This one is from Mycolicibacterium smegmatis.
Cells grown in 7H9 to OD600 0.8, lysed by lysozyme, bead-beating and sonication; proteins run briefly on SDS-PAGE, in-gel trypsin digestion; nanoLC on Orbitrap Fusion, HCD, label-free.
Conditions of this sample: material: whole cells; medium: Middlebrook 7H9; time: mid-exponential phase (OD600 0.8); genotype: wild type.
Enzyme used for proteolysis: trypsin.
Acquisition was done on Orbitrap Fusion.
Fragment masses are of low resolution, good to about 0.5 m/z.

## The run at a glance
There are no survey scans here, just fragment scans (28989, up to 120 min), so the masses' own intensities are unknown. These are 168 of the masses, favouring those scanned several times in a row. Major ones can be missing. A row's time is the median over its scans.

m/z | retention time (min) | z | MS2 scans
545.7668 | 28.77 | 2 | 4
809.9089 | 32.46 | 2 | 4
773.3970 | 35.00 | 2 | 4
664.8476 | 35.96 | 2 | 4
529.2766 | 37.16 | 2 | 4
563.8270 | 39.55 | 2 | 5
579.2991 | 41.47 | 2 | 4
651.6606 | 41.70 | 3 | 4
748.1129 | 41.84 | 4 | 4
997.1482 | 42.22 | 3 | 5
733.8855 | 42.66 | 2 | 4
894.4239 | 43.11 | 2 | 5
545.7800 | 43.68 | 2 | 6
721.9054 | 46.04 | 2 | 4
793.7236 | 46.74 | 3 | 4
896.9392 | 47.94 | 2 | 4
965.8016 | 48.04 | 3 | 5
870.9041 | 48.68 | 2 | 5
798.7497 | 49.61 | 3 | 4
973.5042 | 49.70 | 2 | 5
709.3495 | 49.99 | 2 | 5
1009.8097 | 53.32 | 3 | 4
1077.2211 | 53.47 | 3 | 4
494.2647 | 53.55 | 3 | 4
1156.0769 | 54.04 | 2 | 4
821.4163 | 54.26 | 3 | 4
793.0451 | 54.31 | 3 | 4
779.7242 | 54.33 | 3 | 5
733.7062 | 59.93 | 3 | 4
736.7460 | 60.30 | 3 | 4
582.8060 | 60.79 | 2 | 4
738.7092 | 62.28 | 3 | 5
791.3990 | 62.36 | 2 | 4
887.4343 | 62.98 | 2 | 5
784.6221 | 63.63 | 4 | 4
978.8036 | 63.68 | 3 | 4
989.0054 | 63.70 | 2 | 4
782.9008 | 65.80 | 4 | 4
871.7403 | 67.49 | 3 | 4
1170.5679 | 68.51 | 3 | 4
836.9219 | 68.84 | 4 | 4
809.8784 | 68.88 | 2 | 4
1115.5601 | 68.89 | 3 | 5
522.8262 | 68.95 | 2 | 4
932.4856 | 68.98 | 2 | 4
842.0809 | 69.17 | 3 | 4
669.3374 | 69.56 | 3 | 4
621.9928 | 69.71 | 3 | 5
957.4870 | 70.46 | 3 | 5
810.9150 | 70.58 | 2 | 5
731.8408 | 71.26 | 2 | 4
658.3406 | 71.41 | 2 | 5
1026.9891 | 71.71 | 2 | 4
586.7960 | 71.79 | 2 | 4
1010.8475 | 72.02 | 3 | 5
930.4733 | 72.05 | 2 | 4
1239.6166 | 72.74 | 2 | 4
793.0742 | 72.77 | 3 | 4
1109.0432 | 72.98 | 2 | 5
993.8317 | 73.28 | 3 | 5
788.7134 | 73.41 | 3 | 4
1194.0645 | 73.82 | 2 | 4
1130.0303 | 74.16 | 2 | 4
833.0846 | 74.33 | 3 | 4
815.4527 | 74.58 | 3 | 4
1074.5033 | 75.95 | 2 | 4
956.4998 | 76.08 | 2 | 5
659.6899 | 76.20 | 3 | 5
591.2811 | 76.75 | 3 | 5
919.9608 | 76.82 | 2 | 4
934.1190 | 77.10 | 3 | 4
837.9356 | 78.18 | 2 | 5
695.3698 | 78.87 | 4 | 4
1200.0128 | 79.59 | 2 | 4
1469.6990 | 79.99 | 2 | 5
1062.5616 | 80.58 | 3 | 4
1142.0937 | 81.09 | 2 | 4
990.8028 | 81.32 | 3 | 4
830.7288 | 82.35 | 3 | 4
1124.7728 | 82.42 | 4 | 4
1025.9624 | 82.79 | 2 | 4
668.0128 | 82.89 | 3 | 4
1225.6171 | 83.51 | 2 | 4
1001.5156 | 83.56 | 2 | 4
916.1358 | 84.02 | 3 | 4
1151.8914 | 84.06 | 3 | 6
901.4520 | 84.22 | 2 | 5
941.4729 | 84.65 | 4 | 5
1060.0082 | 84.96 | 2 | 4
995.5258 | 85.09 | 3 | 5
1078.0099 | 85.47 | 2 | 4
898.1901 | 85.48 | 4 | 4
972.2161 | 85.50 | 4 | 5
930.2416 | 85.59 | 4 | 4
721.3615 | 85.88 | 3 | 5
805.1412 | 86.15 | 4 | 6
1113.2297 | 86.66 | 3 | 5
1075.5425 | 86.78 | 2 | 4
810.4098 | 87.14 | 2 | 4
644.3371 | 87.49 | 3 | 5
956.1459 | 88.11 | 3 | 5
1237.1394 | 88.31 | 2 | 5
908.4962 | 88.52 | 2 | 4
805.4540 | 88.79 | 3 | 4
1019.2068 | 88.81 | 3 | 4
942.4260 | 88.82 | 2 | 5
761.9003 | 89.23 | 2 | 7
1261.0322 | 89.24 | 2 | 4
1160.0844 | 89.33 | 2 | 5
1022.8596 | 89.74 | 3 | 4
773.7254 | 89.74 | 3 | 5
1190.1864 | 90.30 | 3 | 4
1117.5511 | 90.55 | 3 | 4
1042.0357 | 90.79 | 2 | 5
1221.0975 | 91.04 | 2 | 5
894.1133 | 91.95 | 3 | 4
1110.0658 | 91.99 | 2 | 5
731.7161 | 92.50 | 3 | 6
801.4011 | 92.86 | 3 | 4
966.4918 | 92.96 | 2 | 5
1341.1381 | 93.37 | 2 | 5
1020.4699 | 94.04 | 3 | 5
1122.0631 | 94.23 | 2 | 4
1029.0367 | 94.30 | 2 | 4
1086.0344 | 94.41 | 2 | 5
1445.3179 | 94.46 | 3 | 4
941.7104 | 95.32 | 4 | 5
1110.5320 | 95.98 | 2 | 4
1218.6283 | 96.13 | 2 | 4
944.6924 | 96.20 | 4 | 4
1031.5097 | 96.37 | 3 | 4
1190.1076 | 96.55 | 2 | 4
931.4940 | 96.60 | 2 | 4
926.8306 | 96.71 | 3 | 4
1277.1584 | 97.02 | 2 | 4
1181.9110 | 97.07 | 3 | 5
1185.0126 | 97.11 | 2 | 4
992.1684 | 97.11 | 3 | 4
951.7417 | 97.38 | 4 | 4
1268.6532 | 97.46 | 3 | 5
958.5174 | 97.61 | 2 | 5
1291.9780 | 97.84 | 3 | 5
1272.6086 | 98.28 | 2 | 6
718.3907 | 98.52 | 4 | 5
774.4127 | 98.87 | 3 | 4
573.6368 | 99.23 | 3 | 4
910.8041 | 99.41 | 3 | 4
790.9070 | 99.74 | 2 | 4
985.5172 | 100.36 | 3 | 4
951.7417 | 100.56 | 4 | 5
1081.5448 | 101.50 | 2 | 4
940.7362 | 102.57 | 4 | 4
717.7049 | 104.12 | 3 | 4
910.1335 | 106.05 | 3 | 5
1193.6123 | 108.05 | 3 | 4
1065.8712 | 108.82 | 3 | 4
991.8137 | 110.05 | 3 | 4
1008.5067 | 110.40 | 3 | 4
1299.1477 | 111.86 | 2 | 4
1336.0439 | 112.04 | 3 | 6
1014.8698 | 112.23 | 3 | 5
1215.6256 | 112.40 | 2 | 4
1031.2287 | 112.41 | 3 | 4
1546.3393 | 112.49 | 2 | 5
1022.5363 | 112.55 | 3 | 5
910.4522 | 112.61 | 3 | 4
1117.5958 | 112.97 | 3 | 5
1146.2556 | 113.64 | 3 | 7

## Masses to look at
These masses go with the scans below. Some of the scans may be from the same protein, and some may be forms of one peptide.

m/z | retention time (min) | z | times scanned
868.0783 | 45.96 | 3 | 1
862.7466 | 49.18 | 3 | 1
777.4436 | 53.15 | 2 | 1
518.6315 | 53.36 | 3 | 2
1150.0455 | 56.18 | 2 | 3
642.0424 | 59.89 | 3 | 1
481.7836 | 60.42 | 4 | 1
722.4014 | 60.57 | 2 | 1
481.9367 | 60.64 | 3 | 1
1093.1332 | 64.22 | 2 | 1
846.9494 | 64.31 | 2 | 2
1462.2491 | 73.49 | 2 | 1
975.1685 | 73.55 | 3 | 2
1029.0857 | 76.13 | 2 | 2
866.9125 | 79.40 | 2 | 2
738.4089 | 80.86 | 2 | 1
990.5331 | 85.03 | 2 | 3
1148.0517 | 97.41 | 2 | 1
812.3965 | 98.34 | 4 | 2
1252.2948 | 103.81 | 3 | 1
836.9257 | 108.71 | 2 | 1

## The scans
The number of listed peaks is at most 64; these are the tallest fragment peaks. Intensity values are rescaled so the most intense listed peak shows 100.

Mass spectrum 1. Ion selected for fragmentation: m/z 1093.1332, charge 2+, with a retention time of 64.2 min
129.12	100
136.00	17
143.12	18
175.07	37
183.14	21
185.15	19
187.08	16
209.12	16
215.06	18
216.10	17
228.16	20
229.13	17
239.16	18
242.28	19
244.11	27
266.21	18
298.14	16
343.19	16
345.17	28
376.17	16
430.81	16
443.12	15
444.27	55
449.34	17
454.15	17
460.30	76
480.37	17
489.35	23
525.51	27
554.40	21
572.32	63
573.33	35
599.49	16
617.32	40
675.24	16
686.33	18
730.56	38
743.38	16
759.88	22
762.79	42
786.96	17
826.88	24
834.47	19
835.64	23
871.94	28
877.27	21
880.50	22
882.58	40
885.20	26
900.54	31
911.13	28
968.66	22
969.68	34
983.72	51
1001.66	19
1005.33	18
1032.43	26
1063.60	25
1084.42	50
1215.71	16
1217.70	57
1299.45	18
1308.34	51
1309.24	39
Possible identities:
  KVTDKPVTVSFTPVLIPTSR (prob. 0.99)
Source protein: N-acetyl-gamma-glutamyl-phosphate reductase (argC, I7GAG8)
Peak identities: y_1 175.07, b_2 228.16, y_2-H2O 244.11, y_3-H2O 345.17, b_4 444.27, y_4 460.30, b_5-H2O 554.40, b_5 572.32, y_6 686.33, y_8 882.58, b_9 968.66, y_9 983.72, p-H2O++ 1084.42, y_11 1217.70

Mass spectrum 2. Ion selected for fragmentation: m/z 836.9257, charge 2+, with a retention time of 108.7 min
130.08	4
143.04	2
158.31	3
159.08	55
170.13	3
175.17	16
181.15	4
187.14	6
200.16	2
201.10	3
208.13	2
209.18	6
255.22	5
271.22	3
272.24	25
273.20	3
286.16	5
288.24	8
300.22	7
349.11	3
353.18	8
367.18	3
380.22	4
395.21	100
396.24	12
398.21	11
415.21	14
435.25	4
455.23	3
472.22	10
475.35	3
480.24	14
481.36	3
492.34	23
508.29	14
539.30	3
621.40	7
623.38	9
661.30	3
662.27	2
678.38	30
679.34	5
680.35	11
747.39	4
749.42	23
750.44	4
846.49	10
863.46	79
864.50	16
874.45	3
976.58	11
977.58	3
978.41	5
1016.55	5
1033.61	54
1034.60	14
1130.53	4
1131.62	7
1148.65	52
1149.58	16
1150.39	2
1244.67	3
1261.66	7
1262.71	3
Possible identities:
  QPWLDGINAGEGFIR (prob. 0.99)
Source protein: Integral membrane protein (MSMEI_6600, I7GG50)
Peak identities: Imm-W 159.08, y_1 175.17, b_2-H2O 208.13, b_2-NH3 209.18, y_2-NH3 271.22, y_2 288.24, b_3-NH3 395.21, b_3-NH3 13C 396.24, y_3 435.25, y_4-NH3 475.35, y_4 492.34, b_4-NH3 508.29, y_5 621.40, b_5-NH3 623.38, y_6-NH3 661.30, y_6 678.38, b_6-NH3 680.35, y_7 749.42, y_7 13C 750.44, y_8-NH3 846.49, y_8 863.46, y_8 13C 864.50, y_9 976.58, y_10-NH3 1016.55, y_10 1033.61, y_11-H2O 1130.53, y_11-NH3 1131.62, y_11 1148.65, y_11 13C 1149.58, y_12-NH3 1244.67, y_12 1261.66, y_12 13C 1262.71

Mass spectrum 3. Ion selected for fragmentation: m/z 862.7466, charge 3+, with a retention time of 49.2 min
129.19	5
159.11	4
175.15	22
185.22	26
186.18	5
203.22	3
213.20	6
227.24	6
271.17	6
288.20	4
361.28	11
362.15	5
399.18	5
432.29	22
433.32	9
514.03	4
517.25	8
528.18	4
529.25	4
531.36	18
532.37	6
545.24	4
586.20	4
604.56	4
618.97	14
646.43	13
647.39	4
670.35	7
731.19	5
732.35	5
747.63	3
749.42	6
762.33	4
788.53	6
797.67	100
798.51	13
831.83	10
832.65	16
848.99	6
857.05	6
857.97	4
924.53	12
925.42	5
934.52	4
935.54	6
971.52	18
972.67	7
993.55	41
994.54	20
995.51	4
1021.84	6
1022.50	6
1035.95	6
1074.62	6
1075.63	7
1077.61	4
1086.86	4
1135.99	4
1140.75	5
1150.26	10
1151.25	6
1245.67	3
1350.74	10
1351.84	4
Possible identities:
  MRQEVYADSRPLTDYDETGALR (prob. 0.99)
Source protein: Integral membrane protein (MSMEI_6600, I7GG50)
Peak identities: y_1 175.15, b_4 545.24, b_10++ or y_11-NH3++ 618.97, y_6 646.43, y_6 13C 647.39, y_14++ 797.67, b_14++ 831.83, y_8 924.53, y_8 13C 925.42, b_8 993.55, b_8 13C 994.54, y_9-NH3 1022.50, y_20++ or b_20++ 1150.26, y_12 1350.74, y_12 13C 1351.84

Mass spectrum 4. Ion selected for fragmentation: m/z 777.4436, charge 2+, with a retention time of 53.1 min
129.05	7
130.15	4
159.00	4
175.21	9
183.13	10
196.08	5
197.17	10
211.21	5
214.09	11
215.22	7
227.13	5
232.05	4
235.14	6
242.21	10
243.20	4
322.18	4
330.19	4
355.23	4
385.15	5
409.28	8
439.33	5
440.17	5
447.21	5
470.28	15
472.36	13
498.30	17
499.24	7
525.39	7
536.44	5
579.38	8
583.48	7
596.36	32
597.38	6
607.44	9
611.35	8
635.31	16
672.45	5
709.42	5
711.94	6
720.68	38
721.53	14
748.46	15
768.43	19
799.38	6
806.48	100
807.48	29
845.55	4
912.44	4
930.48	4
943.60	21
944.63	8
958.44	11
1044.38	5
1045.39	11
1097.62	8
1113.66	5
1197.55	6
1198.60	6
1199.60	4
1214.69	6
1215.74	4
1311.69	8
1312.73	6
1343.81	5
Possible identities:
  IPETGLHPLPPGLGR (prob. 0.99)
Source protein: Integral membrane protein (MSMEI_6600, I7GG50)
Peak identities: y_1 175.21, a_2 183.13, b_2 211.21, y_2-H2O 214.09, y_2 232.05, b_3-H2O 322.18, y_7++ 355.23, a_5 470.28, y_9++ 472.36, b_5 498.30, y_6-NH3 579.38, a_6 583.48, y_6 596.36, y_6 13C 597.38, b_6 611.35, y_13++ 672.45, y_7 709.42, y_14-H2O++ 711.94, y_14++ 720.68, b_7 748.46, p-H2O++ 768.43, y_8 806.48, y_8 13C 807.48, b_8 845.55, y_9 943.60, y_9 13C 944.63, b_9 958.44, y_11 1113.66, y_12 1214.69, y_12 13C 1215.74, y_13 1343.81

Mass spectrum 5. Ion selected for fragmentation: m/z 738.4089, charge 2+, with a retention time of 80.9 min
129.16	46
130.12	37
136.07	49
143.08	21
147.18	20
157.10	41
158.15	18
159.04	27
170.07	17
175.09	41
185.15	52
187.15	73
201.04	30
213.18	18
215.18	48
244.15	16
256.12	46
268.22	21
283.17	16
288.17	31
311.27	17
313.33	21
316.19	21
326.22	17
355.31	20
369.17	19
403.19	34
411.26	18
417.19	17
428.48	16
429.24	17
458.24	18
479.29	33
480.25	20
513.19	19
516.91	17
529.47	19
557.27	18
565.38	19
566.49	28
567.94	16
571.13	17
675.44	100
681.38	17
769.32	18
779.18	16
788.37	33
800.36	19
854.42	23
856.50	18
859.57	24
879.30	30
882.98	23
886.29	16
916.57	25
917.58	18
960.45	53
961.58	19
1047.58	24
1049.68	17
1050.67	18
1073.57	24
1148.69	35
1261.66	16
Possible identities:
  TTAELTALPVFGGAK (prob. 0.99)
Source protein: Ribonuclease D (MSMEI_2709, I7G0M5)
Peak identities: y_1-H2O 129.16, y_1 147.18, a_2 175.09, b_2-H2O 185.15, y_2-NH3 201.04, b_3-H2O 256.12, b_4 403.19, y_5 479.29, y_7 675.44, y_8 788.37, y_9 859.57, y_10 960.45, y_10 13C 961.58, y_11 1073.57

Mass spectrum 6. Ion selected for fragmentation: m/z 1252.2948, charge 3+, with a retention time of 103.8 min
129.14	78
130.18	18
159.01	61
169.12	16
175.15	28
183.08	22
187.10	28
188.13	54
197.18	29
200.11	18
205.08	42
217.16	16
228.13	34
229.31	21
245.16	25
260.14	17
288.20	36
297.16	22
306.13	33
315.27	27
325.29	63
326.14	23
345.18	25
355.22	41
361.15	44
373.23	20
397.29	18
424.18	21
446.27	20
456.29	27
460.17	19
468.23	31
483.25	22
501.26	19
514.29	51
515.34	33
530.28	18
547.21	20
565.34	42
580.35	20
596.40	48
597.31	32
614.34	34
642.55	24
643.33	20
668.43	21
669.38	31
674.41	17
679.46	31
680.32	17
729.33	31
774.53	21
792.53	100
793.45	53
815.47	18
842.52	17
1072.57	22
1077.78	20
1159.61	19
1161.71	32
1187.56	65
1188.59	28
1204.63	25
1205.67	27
Possible identities:
  SVGEKLDIDDDPFVPVKPGTVIPIGGASADTVSDGTW (prob. 0.90)
Source protein: Integral membrane protein (MSMEI_6600, I7GG50)
Peak identities: Imm-W 159.01, b_2-H2O 169.12, b_2 or y_1-H2O 187.10, y_1 205.08, y_2 306.13, y_3-H2O or a_4 345.18, b_4 373.23, y_4-H2O 460.17, b_5-H2O 483.25, b_5 501.26, y_5-H2O 547.21, y_5 565.34, b_6 614.34, b_7 729.33, b_8 842.52, b_10 1072.57, b_22++ 1161.71, b_11 1187.56, b_11 13C 1188.59

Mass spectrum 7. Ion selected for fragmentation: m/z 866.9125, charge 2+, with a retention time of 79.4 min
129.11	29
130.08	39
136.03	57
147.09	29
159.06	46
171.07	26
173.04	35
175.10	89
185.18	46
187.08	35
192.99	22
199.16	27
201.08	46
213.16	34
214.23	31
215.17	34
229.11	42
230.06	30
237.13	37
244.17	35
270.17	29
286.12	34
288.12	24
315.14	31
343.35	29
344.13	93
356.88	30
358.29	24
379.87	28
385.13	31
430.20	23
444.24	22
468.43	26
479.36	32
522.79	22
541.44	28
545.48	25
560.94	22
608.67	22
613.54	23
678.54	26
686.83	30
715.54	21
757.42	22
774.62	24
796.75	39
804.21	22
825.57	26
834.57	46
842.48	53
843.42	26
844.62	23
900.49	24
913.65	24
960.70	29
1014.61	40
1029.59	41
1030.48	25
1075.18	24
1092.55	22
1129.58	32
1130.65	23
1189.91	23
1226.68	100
Possible identities:
  VEDYPDTAPAEWLAR (prob. 0.99)
Source protein: Integral membrane protein (MSMEI_6600, I7GG50)
Peak identities: Imm-Y 136.03, Imm-W 159.06, y_1 175.10, a_2 201.08, b_2 229.11, b_3 344.13, y_4 545.48, y_7 842.48, y_7 13C 843.42, y_8 913.65, y_9 1014.61, y_10 1129.58, y_10 13C 1130.65, y_11 1226.68

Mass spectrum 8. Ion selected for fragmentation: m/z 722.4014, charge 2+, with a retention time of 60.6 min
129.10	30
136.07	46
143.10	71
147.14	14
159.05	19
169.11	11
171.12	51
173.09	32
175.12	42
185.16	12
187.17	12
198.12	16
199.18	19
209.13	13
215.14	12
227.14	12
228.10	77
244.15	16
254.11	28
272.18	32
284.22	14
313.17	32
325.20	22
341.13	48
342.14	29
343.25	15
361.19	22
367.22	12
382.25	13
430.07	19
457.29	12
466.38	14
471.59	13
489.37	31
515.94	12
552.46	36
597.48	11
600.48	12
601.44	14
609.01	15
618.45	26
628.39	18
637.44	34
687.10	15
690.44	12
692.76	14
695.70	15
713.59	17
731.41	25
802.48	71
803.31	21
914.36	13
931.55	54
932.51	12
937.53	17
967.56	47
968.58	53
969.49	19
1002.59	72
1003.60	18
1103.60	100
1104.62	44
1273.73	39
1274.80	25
Possible identities:
  AVGLTAEALEKWR (prob. 0.99)
Source protein: Integral membrane protein (MSMEI_6600, I7GG50)
Peak identities: a_2 143.10, Imm-W 159.05, b_2 171.12, y_1 175.12, b_3 228.10, b_4 341.13, y_2 361.19, y_7++ 466.38, y_3 489.37, y_9++ 552.46, y_10++ 609.01, y_4 618.45, y_11++ 637.44, y_12++ 687.10, p-H2O++ 713.59, y_5 731.41, y_6 802.48, y_6 13C 803.31, y_7 931.55, y_7 13C 932.51, b_10-H2O 937.53, y_8 1002.59, y_8 13C 1003.60, y_9 1103.60, y_9 13C 1104.62, y_11 1273.73, y_11 13C 1274.80

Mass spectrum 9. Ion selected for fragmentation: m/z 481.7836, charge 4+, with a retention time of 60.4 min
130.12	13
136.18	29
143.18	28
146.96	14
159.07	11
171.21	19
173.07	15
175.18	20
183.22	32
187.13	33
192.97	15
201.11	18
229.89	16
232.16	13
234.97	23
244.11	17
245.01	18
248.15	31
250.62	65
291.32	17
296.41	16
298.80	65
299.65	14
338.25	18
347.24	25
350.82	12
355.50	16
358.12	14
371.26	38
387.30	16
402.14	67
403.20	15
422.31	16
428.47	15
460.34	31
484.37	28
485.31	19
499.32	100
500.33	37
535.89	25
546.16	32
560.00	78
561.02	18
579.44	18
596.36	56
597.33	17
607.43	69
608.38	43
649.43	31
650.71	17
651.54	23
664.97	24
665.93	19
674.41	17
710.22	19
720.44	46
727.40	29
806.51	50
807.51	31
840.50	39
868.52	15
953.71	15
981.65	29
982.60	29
Against scan 4, the neutral mass is about 370.23 Da heavier. Shared peaks include scan 4's y_1, y_2, y_6 and y_8. Moved by the same mass: scan 4's b_5 to 868.52 (b_8 here), b_6 to 981.65 (b_9 here).
Possible identities:
  TLRIPETGLHPLPPGLGR (prob. 0.99)
Source protein: Integral membrane protein (MSMEI_6600, I7GG50)
Peak identities: y_1 175.18, a_2 187.13, y_2 232.16, b_5++ 291.32, y_6++ 298.80, b_3 371.26, y_4 402.14, y_4 13C 403.20, b_4 484.37, y_5 499.32, y_5 13C 500.33, b_10++ 560.00, y_6 596.36, y_6 13C 597.33, b_12++ 664.97, y_8 806.51, y_8 13C 807.51, b_8 868.52, b_9 981.65

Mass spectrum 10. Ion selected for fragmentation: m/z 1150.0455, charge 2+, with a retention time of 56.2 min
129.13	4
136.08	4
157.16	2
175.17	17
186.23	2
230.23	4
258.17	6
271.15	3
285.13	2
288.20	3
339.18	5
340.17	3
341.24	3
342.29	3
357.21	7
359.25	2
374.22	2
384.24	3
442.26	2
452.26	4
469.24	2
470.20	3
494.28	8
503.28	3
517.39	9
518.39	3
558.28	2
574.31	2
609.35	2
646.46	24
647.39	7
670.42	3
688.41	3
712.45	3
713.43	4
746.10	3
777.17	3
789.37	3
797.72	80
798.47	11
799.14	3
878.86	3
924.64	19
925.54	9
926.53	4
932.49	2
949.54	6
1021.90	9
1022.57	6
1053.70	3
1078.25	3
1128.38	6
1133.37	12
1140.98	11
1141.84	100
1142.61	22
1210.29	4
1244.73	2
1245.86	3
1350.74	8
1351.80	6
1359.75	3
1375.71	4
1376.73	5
Relative to scan 3, the neutral mass is about 287.14 Da lighter. Recurring here: scan 3's y_1, y_6, y_8, y_12 and y_14++. Shifted by that mass: that scan's b_4 to 258.17 (b_2 here).
Possible identities:
  QEVYADSRPLTDYDETGALR (prob. 0.99)
Source protein: Integral membrane protein (MSMEI_6600, I7GG50)
Peak identities: Imm-Y 136.08, y_1-H2O 157.16, y_1 175.17, a_2 230.23, b_2 258.17, y_2-NH3 271.15, y_2 288.20, b_3-H2O 339.18, y_3-H2O 341.24, b_3 357.21, y_3 359.25, b_4-NH3 503.28, y_5 517.39, y_5 13C 518.39, b_5-NH3 574.31, y_6 646.46, y_6 13C 647.39, b_6-H2O 688.41, y_14++ 797.72, y_8 924.64, y_8 13C 925.54, b_8-NH3 932.49, b_8 949.54, y_18++ 1021.90, y_9-NH3 1022.57, p-H2O++ 1140.98, y_12 1350.74, y_12 13C 1351.80, b_12 1375.71

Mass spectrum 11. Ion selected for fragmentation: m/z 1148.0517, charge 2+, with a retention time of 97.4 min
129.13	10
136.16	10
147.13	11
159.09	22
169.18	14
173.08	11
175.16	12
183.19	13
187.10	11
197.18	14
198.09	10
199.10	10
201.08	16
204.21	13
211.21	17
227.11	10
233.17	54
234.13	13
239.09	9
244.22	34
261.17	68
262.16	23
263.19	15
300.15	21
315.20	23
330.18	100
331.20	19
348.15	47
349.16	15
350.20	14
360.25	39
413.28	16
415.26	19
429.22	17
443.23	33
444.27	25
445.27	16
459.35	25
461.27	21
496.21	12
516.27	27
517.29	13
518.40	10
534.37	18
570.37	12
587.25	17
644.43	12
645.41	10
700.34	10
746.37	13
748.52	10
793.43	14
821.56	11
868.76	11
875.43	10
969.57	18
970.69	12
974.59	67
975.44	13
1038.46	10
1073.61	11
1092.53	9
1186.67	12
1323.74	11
Possible identities:
  EAM[+15.9949]WLSFDSDQPTALQVGVGK (prob. 0.98)
Source protein: Integral membrane protein (MSMEI_6600, I7GG50)
Peak identities: y_1-H2O 129.13, y_1 147.13, Imm-W 159.09, a_2 173.08, b_2-H2O 183.19, y_2-NH3 187.10, b_2 201.08, y_2 204.21, b_3-H2O 330.18, b_3 348.15, y_4 360.25, y_5 459.35, b_4-H2O 516.27, b_4 534.37, y_6-NH3 570.37, y_6 587.25, y_7 700.34, y_10 969.57, y_10 13C 970.69, y_18++ 974.59

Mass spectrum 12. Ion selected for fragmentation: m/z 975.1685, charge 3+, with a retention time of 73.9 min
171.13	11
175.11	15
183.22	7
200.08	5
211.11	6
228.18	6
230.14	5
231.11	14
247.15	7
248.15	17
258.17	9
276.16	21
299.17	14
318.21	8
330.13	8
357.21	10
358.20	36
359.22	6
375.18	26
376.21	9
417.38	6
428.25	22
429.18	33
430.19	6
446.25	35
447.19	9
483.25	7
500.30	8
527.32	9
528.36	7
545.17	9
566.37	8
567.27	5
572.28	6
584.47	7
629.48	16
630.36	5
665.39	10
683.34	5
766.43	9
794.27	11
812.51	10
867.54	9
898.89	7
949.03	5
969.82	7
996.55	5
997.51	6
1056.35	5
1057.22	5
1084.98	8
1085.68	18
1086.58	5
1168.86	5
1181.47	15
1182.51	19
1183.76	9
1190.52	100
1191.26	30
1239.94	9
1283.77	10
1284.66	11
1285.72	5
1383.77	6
Possible identities:
  QFVAVPLGSGATVEGQVTGEETHGGVQLR (prob. 0.99)
Source protein: Integral membrane protein (MSMEI_6600, I7GG50)
Peak identities: y_1 175.11, a_2 248.15, b_2-H2O or y_4++ 258.17, b_2 276.16, b_3-H2O 357.21, b_3-NH3 358.20, b_3-NH3 13C 359.22, b_3 375.18, b_3 13C 376.21, b_4-H2O 428.25, b_4-NH3 429.18, b_4-NH3 13C 430.19, b_4 446.25, b_4 13C 447.19, b_5-H2O 527.32, y_5 572.28, y_6 629.48, y_6 13C 630.36, y_7 766.43, b_8 812.51, y_8 867.54, y_18++ 949.03, y_9 996.55, y_22++ 1084.98, y_11 1182.51, y_24++ 1190.52, y_25++ 1239.94, y_12 1283.77

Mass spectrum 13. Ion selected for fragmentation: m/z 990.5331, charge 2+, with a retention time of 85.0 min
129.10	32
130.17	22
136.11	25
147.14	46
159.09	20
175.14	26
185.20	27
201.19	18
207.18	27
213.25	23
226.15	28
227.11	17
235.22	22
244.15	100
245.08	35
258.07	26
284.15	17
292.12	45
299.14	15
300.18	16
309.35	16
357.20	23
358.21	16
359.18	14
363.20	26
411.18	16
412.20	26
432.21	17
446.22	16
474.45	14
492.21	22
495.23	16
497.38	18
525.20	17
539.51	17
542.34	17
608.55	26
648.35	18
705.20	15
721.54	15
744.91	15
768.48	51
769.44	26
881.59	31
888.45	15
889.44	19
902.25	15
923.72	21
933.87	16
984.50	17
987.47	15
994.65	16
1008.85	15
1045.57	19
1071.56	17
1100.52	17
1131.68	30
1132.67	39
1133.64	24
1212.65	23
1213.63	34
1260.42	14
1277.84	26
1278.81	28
Possible identities:
  AYGAEPFIHLLPEGQLPK (prob. 0.99)
Source protein: N-acetyl-gamma-glutamyl-phosphate reductase (argC, I7GAG8)
Peak identities: y_1-H2O 129.10, Imm-Y 136.11, y_1 147.14, a_2 207.18, y_2-H2O 226.15, b_2 235.22, y_2 244.15, b_3 292.12, y_3 357.20, b_4 363.20, b_5 492.21, y_5 542.34, y_13++ 744.91, y_7 768.48, y_7 13C 769.44, y_8 881.59, y_9 994.65, a_10 1071.56, y_10 1131.68, b_11 1212.65

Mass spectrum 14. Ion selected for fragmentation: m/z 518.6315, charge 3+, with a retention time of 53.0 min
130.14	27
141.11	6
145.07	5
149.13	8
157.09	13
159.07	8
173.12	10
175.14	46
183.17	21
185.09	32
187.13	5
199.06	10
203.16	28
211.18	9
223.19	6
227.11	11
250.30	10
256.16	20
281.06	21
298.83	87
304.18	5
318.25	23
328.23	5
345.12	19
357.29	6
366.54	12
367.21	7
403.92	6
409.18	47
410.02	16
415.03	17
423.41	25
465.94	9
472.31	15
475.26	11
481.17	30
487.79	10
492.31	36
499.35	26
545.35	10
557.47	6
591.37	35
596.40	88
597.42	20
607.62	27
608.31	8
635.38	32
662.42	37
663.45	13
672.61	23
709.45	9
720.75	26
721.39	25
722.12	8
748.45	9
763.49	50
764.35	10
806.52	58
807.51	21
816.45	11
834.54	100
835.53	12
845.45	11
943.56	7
Same neutral mass as scan 4, at another charge and at about the same time. Recurring here: scan 4's b_8, y_1, y_6, y_7, y_8, y_9, y_9++ and y_13++.
Possible identities:
  IPETGLHPLPPGLGR (prob. 0.99)
Source protein: Integral membrane protein (MSMEI_6600, I7GG50)
Peak identities: y_1-H2O 157.09, y_3++ 173.12, y_1 175.14, a_2 183.17, b_2 211.18, y_6++ 298.83, y_3-NH3 328.23, y_3 345.12, y_8++ 403.92, b_8++ 423.41, y_9++ 472.31, y_5 499.35, y_11++ 557.47, y_6 596.40, y_6 13C 597.42, y_12++ 608.31, y_13++ 672.61, y_7 709.45, y_14++ 721.39, b_7 748.45, y_8 806.52, y_8 13C 807.51, b_8 845.45, y_9 943.56

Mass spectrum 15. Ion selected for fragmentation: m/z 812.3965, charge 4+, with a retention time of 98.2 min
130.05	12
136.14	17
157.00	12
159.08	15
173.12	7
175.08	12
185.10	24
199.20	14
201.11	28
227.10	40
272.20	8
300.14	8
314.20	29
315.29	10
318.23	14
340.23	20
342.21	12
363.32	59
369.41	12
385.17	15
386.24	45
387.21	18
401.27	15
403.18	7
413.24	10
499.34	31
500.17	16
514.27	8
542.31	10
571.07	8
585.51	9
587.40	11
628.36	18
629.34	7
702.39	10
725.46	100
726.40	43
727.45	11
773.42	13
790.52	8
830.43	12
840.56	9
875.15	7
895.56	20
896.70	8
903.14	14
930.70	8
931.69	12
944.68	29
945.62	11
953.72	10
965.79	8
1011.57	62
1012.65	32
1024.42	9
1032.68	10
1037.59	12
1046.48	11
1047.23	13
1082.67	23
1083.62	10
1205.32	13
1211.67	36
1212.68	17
Possible identities:
  LAEAADWEKFYGSAHAGTWPYGLPELPGGR (prob. 0.99)
Source protein: N-acetyl-gamma-glutamyl-phosphate reductase (argC, I7GAG8)
Peak identities: Imm-Y 136.14, Imm-W 159.08, y_1 175.08, b_2 185.10, y_3-NH3 272.20, b_3 314.20, y_7++ 363.32, b_4 385.17, y_4 386.24, y_5 499.34, y_6 628.36, y_6 13C 629.34, y_7 725.46, y_7 13C 726.40, y_9 895.56, y_9 13C 896.70, b_17++ 903.14, b_18-H2O++ 944.68, b_18++ 953.72, b_19-H2O++ 1037.59, b_19++ 1046.48, b_22++ 1205.32

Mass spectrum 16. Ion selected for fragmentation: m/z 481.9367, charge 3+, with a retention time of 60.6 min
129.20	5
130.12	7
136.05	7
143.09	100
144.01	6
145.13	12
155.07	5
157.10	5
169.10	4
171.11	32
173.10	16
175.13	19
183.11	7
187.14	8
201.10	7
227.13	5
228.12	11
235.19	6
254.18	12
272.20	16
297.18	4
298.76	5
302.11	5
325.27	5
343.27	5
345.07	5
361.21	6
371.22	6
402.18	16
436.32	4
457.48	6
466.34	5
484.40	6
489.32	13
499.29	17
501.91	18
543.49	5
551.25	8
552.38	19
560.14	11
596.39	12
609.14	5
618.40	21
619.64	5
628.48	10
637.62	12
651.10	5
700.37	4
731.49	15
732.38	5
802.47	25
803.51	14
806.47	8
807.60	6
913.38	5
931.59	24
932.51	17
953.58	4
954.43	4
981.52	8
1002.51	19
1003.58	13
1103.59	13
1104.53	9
The same neutral mass as scan 8, in a different charge state and at about the same time. Recurring here: that scan's y_5, y_6, y_7, y_7++, y_8, y_9, y_9++ and y_11++.
Possible identities:
  AVGLTAEALEKWR (prob. 0.99)
Source protein: Integral membrane protein (MSMEI_6600, I7GG50)
Peak identities: a_2 143.09, y_1-H2O 157.10, b_2 171.11, y_1 175.13, b_3 228.12, y_2-H2O 343.27, y_2 361.21, y_6++ 402.18, y_7++ 466.34, y_3 489.32, y_8++ 501.91, y_9++ 552.38, y_4 618.40, y_11-H2O++ 628.48, y_11++ 637.62, y_5 731.49, y_5 13C 732.38, y_6 802.47, y_6 13C 803.51, y_7 931.59, y_7 13C 932.51, y_8 1002.51, y_8 13C 1003.58, y_9 1103.59, y_9 13C 1104.53

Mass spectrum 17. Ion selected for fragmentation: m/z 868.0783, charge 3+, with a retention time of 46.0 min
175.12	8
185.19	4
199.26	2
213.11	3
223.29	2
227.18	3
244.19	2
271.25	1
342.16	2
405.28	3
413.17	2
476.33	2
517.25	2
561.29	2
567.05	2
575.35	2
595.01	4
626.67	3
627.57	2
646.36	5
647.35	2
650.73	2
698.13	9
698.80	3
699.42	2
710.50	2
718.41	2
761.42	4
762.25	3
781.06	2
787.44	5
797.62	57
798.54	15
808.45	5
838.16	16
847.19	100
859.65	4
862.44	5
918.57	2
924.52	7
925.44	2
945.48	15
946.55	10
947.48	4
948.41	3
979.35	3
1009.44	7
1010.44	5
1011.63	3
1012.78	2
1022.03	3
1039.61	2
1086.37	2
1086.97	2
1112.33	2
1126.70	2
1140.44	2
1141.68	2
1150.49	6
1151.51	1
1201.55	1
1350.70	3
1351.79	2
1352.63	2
Compared with scan 3, the neutral mass is about 16.00 Da heavier. The peaks in common include that scan's y_1, y_6, y_8, y_12 and y_14++. Moved by the same mass: that scan's b_4 to 561.29, b_8 to 1009.44.
Possible identities:
  M[+15.9949]RQEVYADSRPLTDYDETGALR (prob. 0.99)
Source protein: Integral membrane protein (MSMEI_6600, I7GG50)
Peak identities: y_1 175.12, y_5 517.25, b_4 561.29, y_6 646.36, y_6 13C 647.35, y_7 761.42, y_14++ 797.62, y_8 924.52, y_8 13C 925.44, b_8 1009.44, b_8 13C 1010.44, y_10 1140.44, y_12 1350.70, y_12 13C 1351.79

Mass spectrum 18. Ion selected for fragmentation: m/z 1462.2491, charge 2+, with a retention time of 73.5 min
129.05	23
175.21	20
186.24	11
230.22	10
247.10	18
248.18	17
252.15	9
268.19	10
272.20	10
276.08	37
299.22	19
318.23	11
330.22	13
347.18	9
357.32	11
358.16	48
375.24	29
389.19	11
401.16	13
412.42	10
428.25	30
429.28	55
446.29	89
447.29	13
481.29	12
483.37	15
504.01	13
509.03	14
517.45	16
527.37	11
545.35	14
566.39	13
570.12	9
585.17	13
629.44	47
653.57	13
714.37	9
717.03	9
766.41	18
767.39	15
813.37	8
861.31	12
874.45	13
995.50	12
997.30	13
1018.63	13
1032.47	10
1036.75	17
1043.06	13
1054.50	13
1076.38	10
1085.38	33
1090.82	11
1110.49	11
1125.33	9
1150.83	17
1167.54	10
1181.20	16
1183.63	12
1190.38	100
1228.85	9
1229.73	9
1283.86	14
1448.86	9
Same neutral mass as scan 12, at another charge and at about the same time. Recurring here: scan 12's b_2, b_3, b_4, y_1, y_6, y_7, y_22++ and y_24++.
Possible identities:
  QFVAVPLGSGATVEGQVTGEETHGGVQLR (prob. 0.90)
Source protein: Integral membrane protein (MSMEI_6600, I7GG50)
Peak identities: y_1 175.21, b_2 276.08, a_3 347.18, b_3-H2O 357.32, b_3-NH3 358.16, b_3 375.24, b_4-H2O 428.25, b_4-NH3 429.28, b_4 446.29, b_4 13C 447.29, a_5 517.45, b_5-H2O 527.37, b_5 545.35, y_6 629.44, y_7 766.41, y_22++ 1085.38, y_24++ 1190.38

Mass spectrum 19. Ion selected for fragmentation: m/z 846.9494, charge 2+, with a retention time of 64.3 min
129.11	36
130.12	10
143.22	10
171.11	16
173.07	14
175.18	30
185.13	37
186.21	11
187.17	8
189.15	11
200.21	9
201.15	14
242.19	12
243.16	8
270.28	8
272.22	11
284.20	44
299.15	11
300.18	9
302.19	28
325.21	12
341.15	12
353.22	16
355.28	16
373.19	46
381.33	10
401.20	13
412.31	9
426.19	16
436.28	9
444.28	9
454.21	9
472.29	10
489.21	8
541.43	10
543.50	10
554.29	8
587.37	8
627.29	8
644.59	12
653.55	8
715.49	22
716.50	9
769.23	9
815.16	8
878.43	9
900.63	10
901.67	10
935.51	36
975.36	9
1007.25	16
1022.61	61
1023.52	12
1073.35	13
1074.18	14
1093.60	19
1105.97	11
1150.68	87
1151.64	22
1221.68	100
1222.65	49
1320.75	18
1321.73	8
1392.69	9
Possible identities:
  TSIAVAGASGYAGGEILR (prob. 0.99)
Source protein: N-acetyl-gamma-glutamyl-phosphate reductase (argC, I7GAG8)
Peak identities: b_2-H2O 171.11, y_1 175.18, b_2 189.15, y_2-H2O 270.28, b_3-H2O 284.20, b_3 302.19, b_4-H2O 355.28, b_4 373.19, y_3 401.20, a_5 444.28, b_5 472.29, b_6 543.50, y_5 587.37, y_6-NH3 627.29, y_7 715.49, y_7 13C 716.50, y_8 878.43, y_9 935.51, y_10 1022.61, y_10 13C 1023.52, y_11 1093.60, y_12 1150.68, y_12 13C 1151.64, y_13 1221.68, y_13 13C 1222.65, y_14 1320.75, y_14 13C 1321.73

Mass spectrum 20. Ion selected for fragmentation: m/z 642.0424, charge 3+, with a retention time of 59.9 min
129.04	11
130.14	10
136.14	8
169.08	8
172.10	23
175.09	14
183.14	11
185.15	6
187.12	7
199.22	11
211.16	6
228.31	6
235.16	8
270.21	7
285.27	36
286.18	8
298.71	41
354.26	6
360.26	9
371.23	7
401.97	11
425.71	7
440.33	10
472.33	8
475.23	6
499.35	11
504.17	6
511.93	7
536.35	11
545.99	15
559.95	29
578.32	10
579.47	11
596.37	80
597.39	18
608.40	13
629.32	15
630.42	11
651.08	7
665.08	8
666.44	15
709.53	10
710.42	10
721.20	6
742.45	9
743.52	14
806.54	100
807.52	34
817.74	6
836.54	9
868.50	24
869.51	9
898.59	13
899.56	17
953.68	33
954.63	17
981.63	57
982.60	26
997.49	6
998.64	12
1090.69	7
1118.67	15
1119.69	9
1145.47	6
The same neutral mass as scan 9, in a different charge state. Shared peaks include scan 9's b_9, b_10++, b_12++, y_1, y_5, y_6, y_6++ and y_8.
Possible identities:
  TLRIPETGLHPLPPGLGR (prob. 0.99)
Source protein: Integral membrane protein (MSMEI_6600, I7GG50)
Peak identities: y_1 175.09, a_2 187.12, y_6++ 298.71, b_3-NH3 354.26, b_3 371.23, y_9++ 472.33, y_5 499.35, b_10++ 559.95, y_6-H2O 578.32, y_6 596.37, y_6 13C 597.39, b_12++ 665.08, y_7 709.53, b_6 710.42, y_14++ 721.20, y_8 806.54, y_8 13C 807.52, b_8 868.50, b_8 13C 869.51, b_9 981.63, b_9 13C 982.60, b_10 1118.67, b_10 13C 1119.69

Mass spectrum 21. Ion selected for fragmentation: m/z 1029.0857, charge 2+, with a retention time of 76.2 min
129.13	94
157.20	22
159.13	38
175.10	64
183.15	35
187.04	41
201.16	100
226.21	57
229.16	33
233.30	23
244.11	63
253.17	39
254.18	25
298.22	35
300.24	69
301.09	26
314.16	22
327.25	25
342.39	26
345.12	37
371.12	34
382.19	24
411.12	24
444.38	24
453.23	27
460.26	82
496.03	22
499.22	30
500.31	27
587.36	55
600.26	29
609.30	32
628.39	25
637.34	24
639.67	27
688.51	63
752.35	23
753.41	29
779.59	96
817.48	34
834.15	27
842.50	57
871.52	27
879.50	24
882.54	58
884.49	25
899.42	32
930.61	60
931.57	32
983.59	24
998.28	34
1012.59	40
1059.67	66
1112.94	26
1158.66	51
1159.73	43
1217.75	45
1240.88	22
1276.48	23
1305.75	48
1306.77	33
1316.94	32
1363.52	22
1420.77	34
Compared with scan 1, this peptide measures about 128.09 Da lighter. Shared peaks include scan 1's y_1, y_4, y_8, y_9 and y_11. Moved by the same mass: scan 1's b_5 to 444.38 (b_4 here).
Possible identities:
  VTDKPVTVSFTPVLIPTSR (prob. 0.99)
Source protein: N-acetyl-gamma-glutamyl-phosphate reductase (argC, I7GAG8)
Peak identities: y_1-H2O 157.20, y_1 175.10, b_2-H2O 183.15, b_2 201.16, b_3-H2O 298.22, b_4 444.38, y_4 460.26, y_11++ 609.30, y_16++ 871.52, y_8 882.54, y_9 983.59, b_11-NH3 1158.66, b_11-NH3 13C 1159.73, y_11 1217.75, y_12 1316.94

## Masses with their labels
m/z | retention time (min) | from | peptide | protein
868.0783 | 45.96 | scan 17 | M[+15.9949]RQEVYADSRPLTDYDETGALR | Integral membrane protein (I7GG50)
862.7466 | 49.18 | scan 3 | MRQEVYADSRPLTDYDETGALR | Integral membrane protein (I7GG50)
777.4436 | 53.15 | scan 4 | IPETGLHPLPPGLGR | Integral membrane protein (I7GG50)
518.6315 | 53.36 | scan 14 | IPETGLHPLPPGLGR | Integral membrane protein (I7GG50)
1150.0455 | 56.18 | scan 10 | QEVYADSRPLTDYDETGALR | Integral membrane protein (I7GG50)
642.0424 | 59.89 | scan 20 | TLRIPETGLHPLPPGLGR | Integral membrane protein (I7GG50)
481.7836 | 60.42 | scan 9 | TLRIPETGLHPLPPGLGR | Integral membrane protein (I7GG50)
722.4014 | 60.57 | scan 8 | AVGLTAEALEKWR | Integral membrane protein (I7GG50)
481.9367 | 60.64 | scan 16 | AVGLTAEALEKWR | Integral membrane protein (I7GG50)
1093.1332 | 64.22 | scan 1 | KVTDKPVTVSFTPVLIPTSR | argC
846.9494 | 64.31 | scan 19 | TSIAVAGASGYAGGEILR | argC
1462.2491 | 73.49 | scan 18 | QFVAVPLGSGATVEGQVTGEETHGGVQLR | Integral membrane protein (I7GG50)
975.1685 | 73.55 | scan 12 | QFVAVPLGSGATVEGQVTGEETHGGVQLR | Integral membrane protein (I7GG50)
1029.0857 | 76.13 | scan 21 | VTDKPVTVSFTPVLIPTSR | argC
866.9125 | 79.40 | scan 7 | VEDYPDTAPAEWLAR | Integral membrane protein (I7GG50)
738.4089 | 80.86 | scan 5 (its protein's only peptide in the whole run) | TTAELTALPVFGGAK | Ribonuclease D (I7G0M5) (rests on one peptide)
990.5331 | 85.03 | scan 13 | AYGAEPFIHLLPEGQLPK | argC
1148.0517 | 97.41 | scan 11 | EAM[+15.9949]WLSFDSDQPTALQVGVGK | Integral membrane protein (I7GG50)
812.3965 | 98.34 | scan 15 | LAEAADWEKFYGSAHAGTWPYGLPELPGGR | argC
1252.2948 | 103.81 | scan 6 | SVGEKLDIDDDPFVPVKPGTVIPIGGASADTVSDGTW | Integral membrane protein (I7GG50)
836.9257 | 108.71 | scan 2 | QPWLDGINAGEGFIR | Integral membrane protein (I7GG50)

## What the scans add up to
- Scans 1, 13, 15, 19 and 21: 5 peptides of N-acetyl-gamma-glutamyl-phosphate reductase (argC, I7GAG8). These scans cover residues 2-19, 106-135, 220-239 and 263-280 of its 343 residues.
- Scans 2, 3, 4, 6, 7, 8, 9, 10, 11, 12, 14, 16, 17, 18 and 20: 10 peptides of Integral membrane protein (MSMEI_6600, I7GG50). These scans cover residues 26-43, 49-63, 74-94, 120-176, 215-236 and 294-330 of its 330 residues.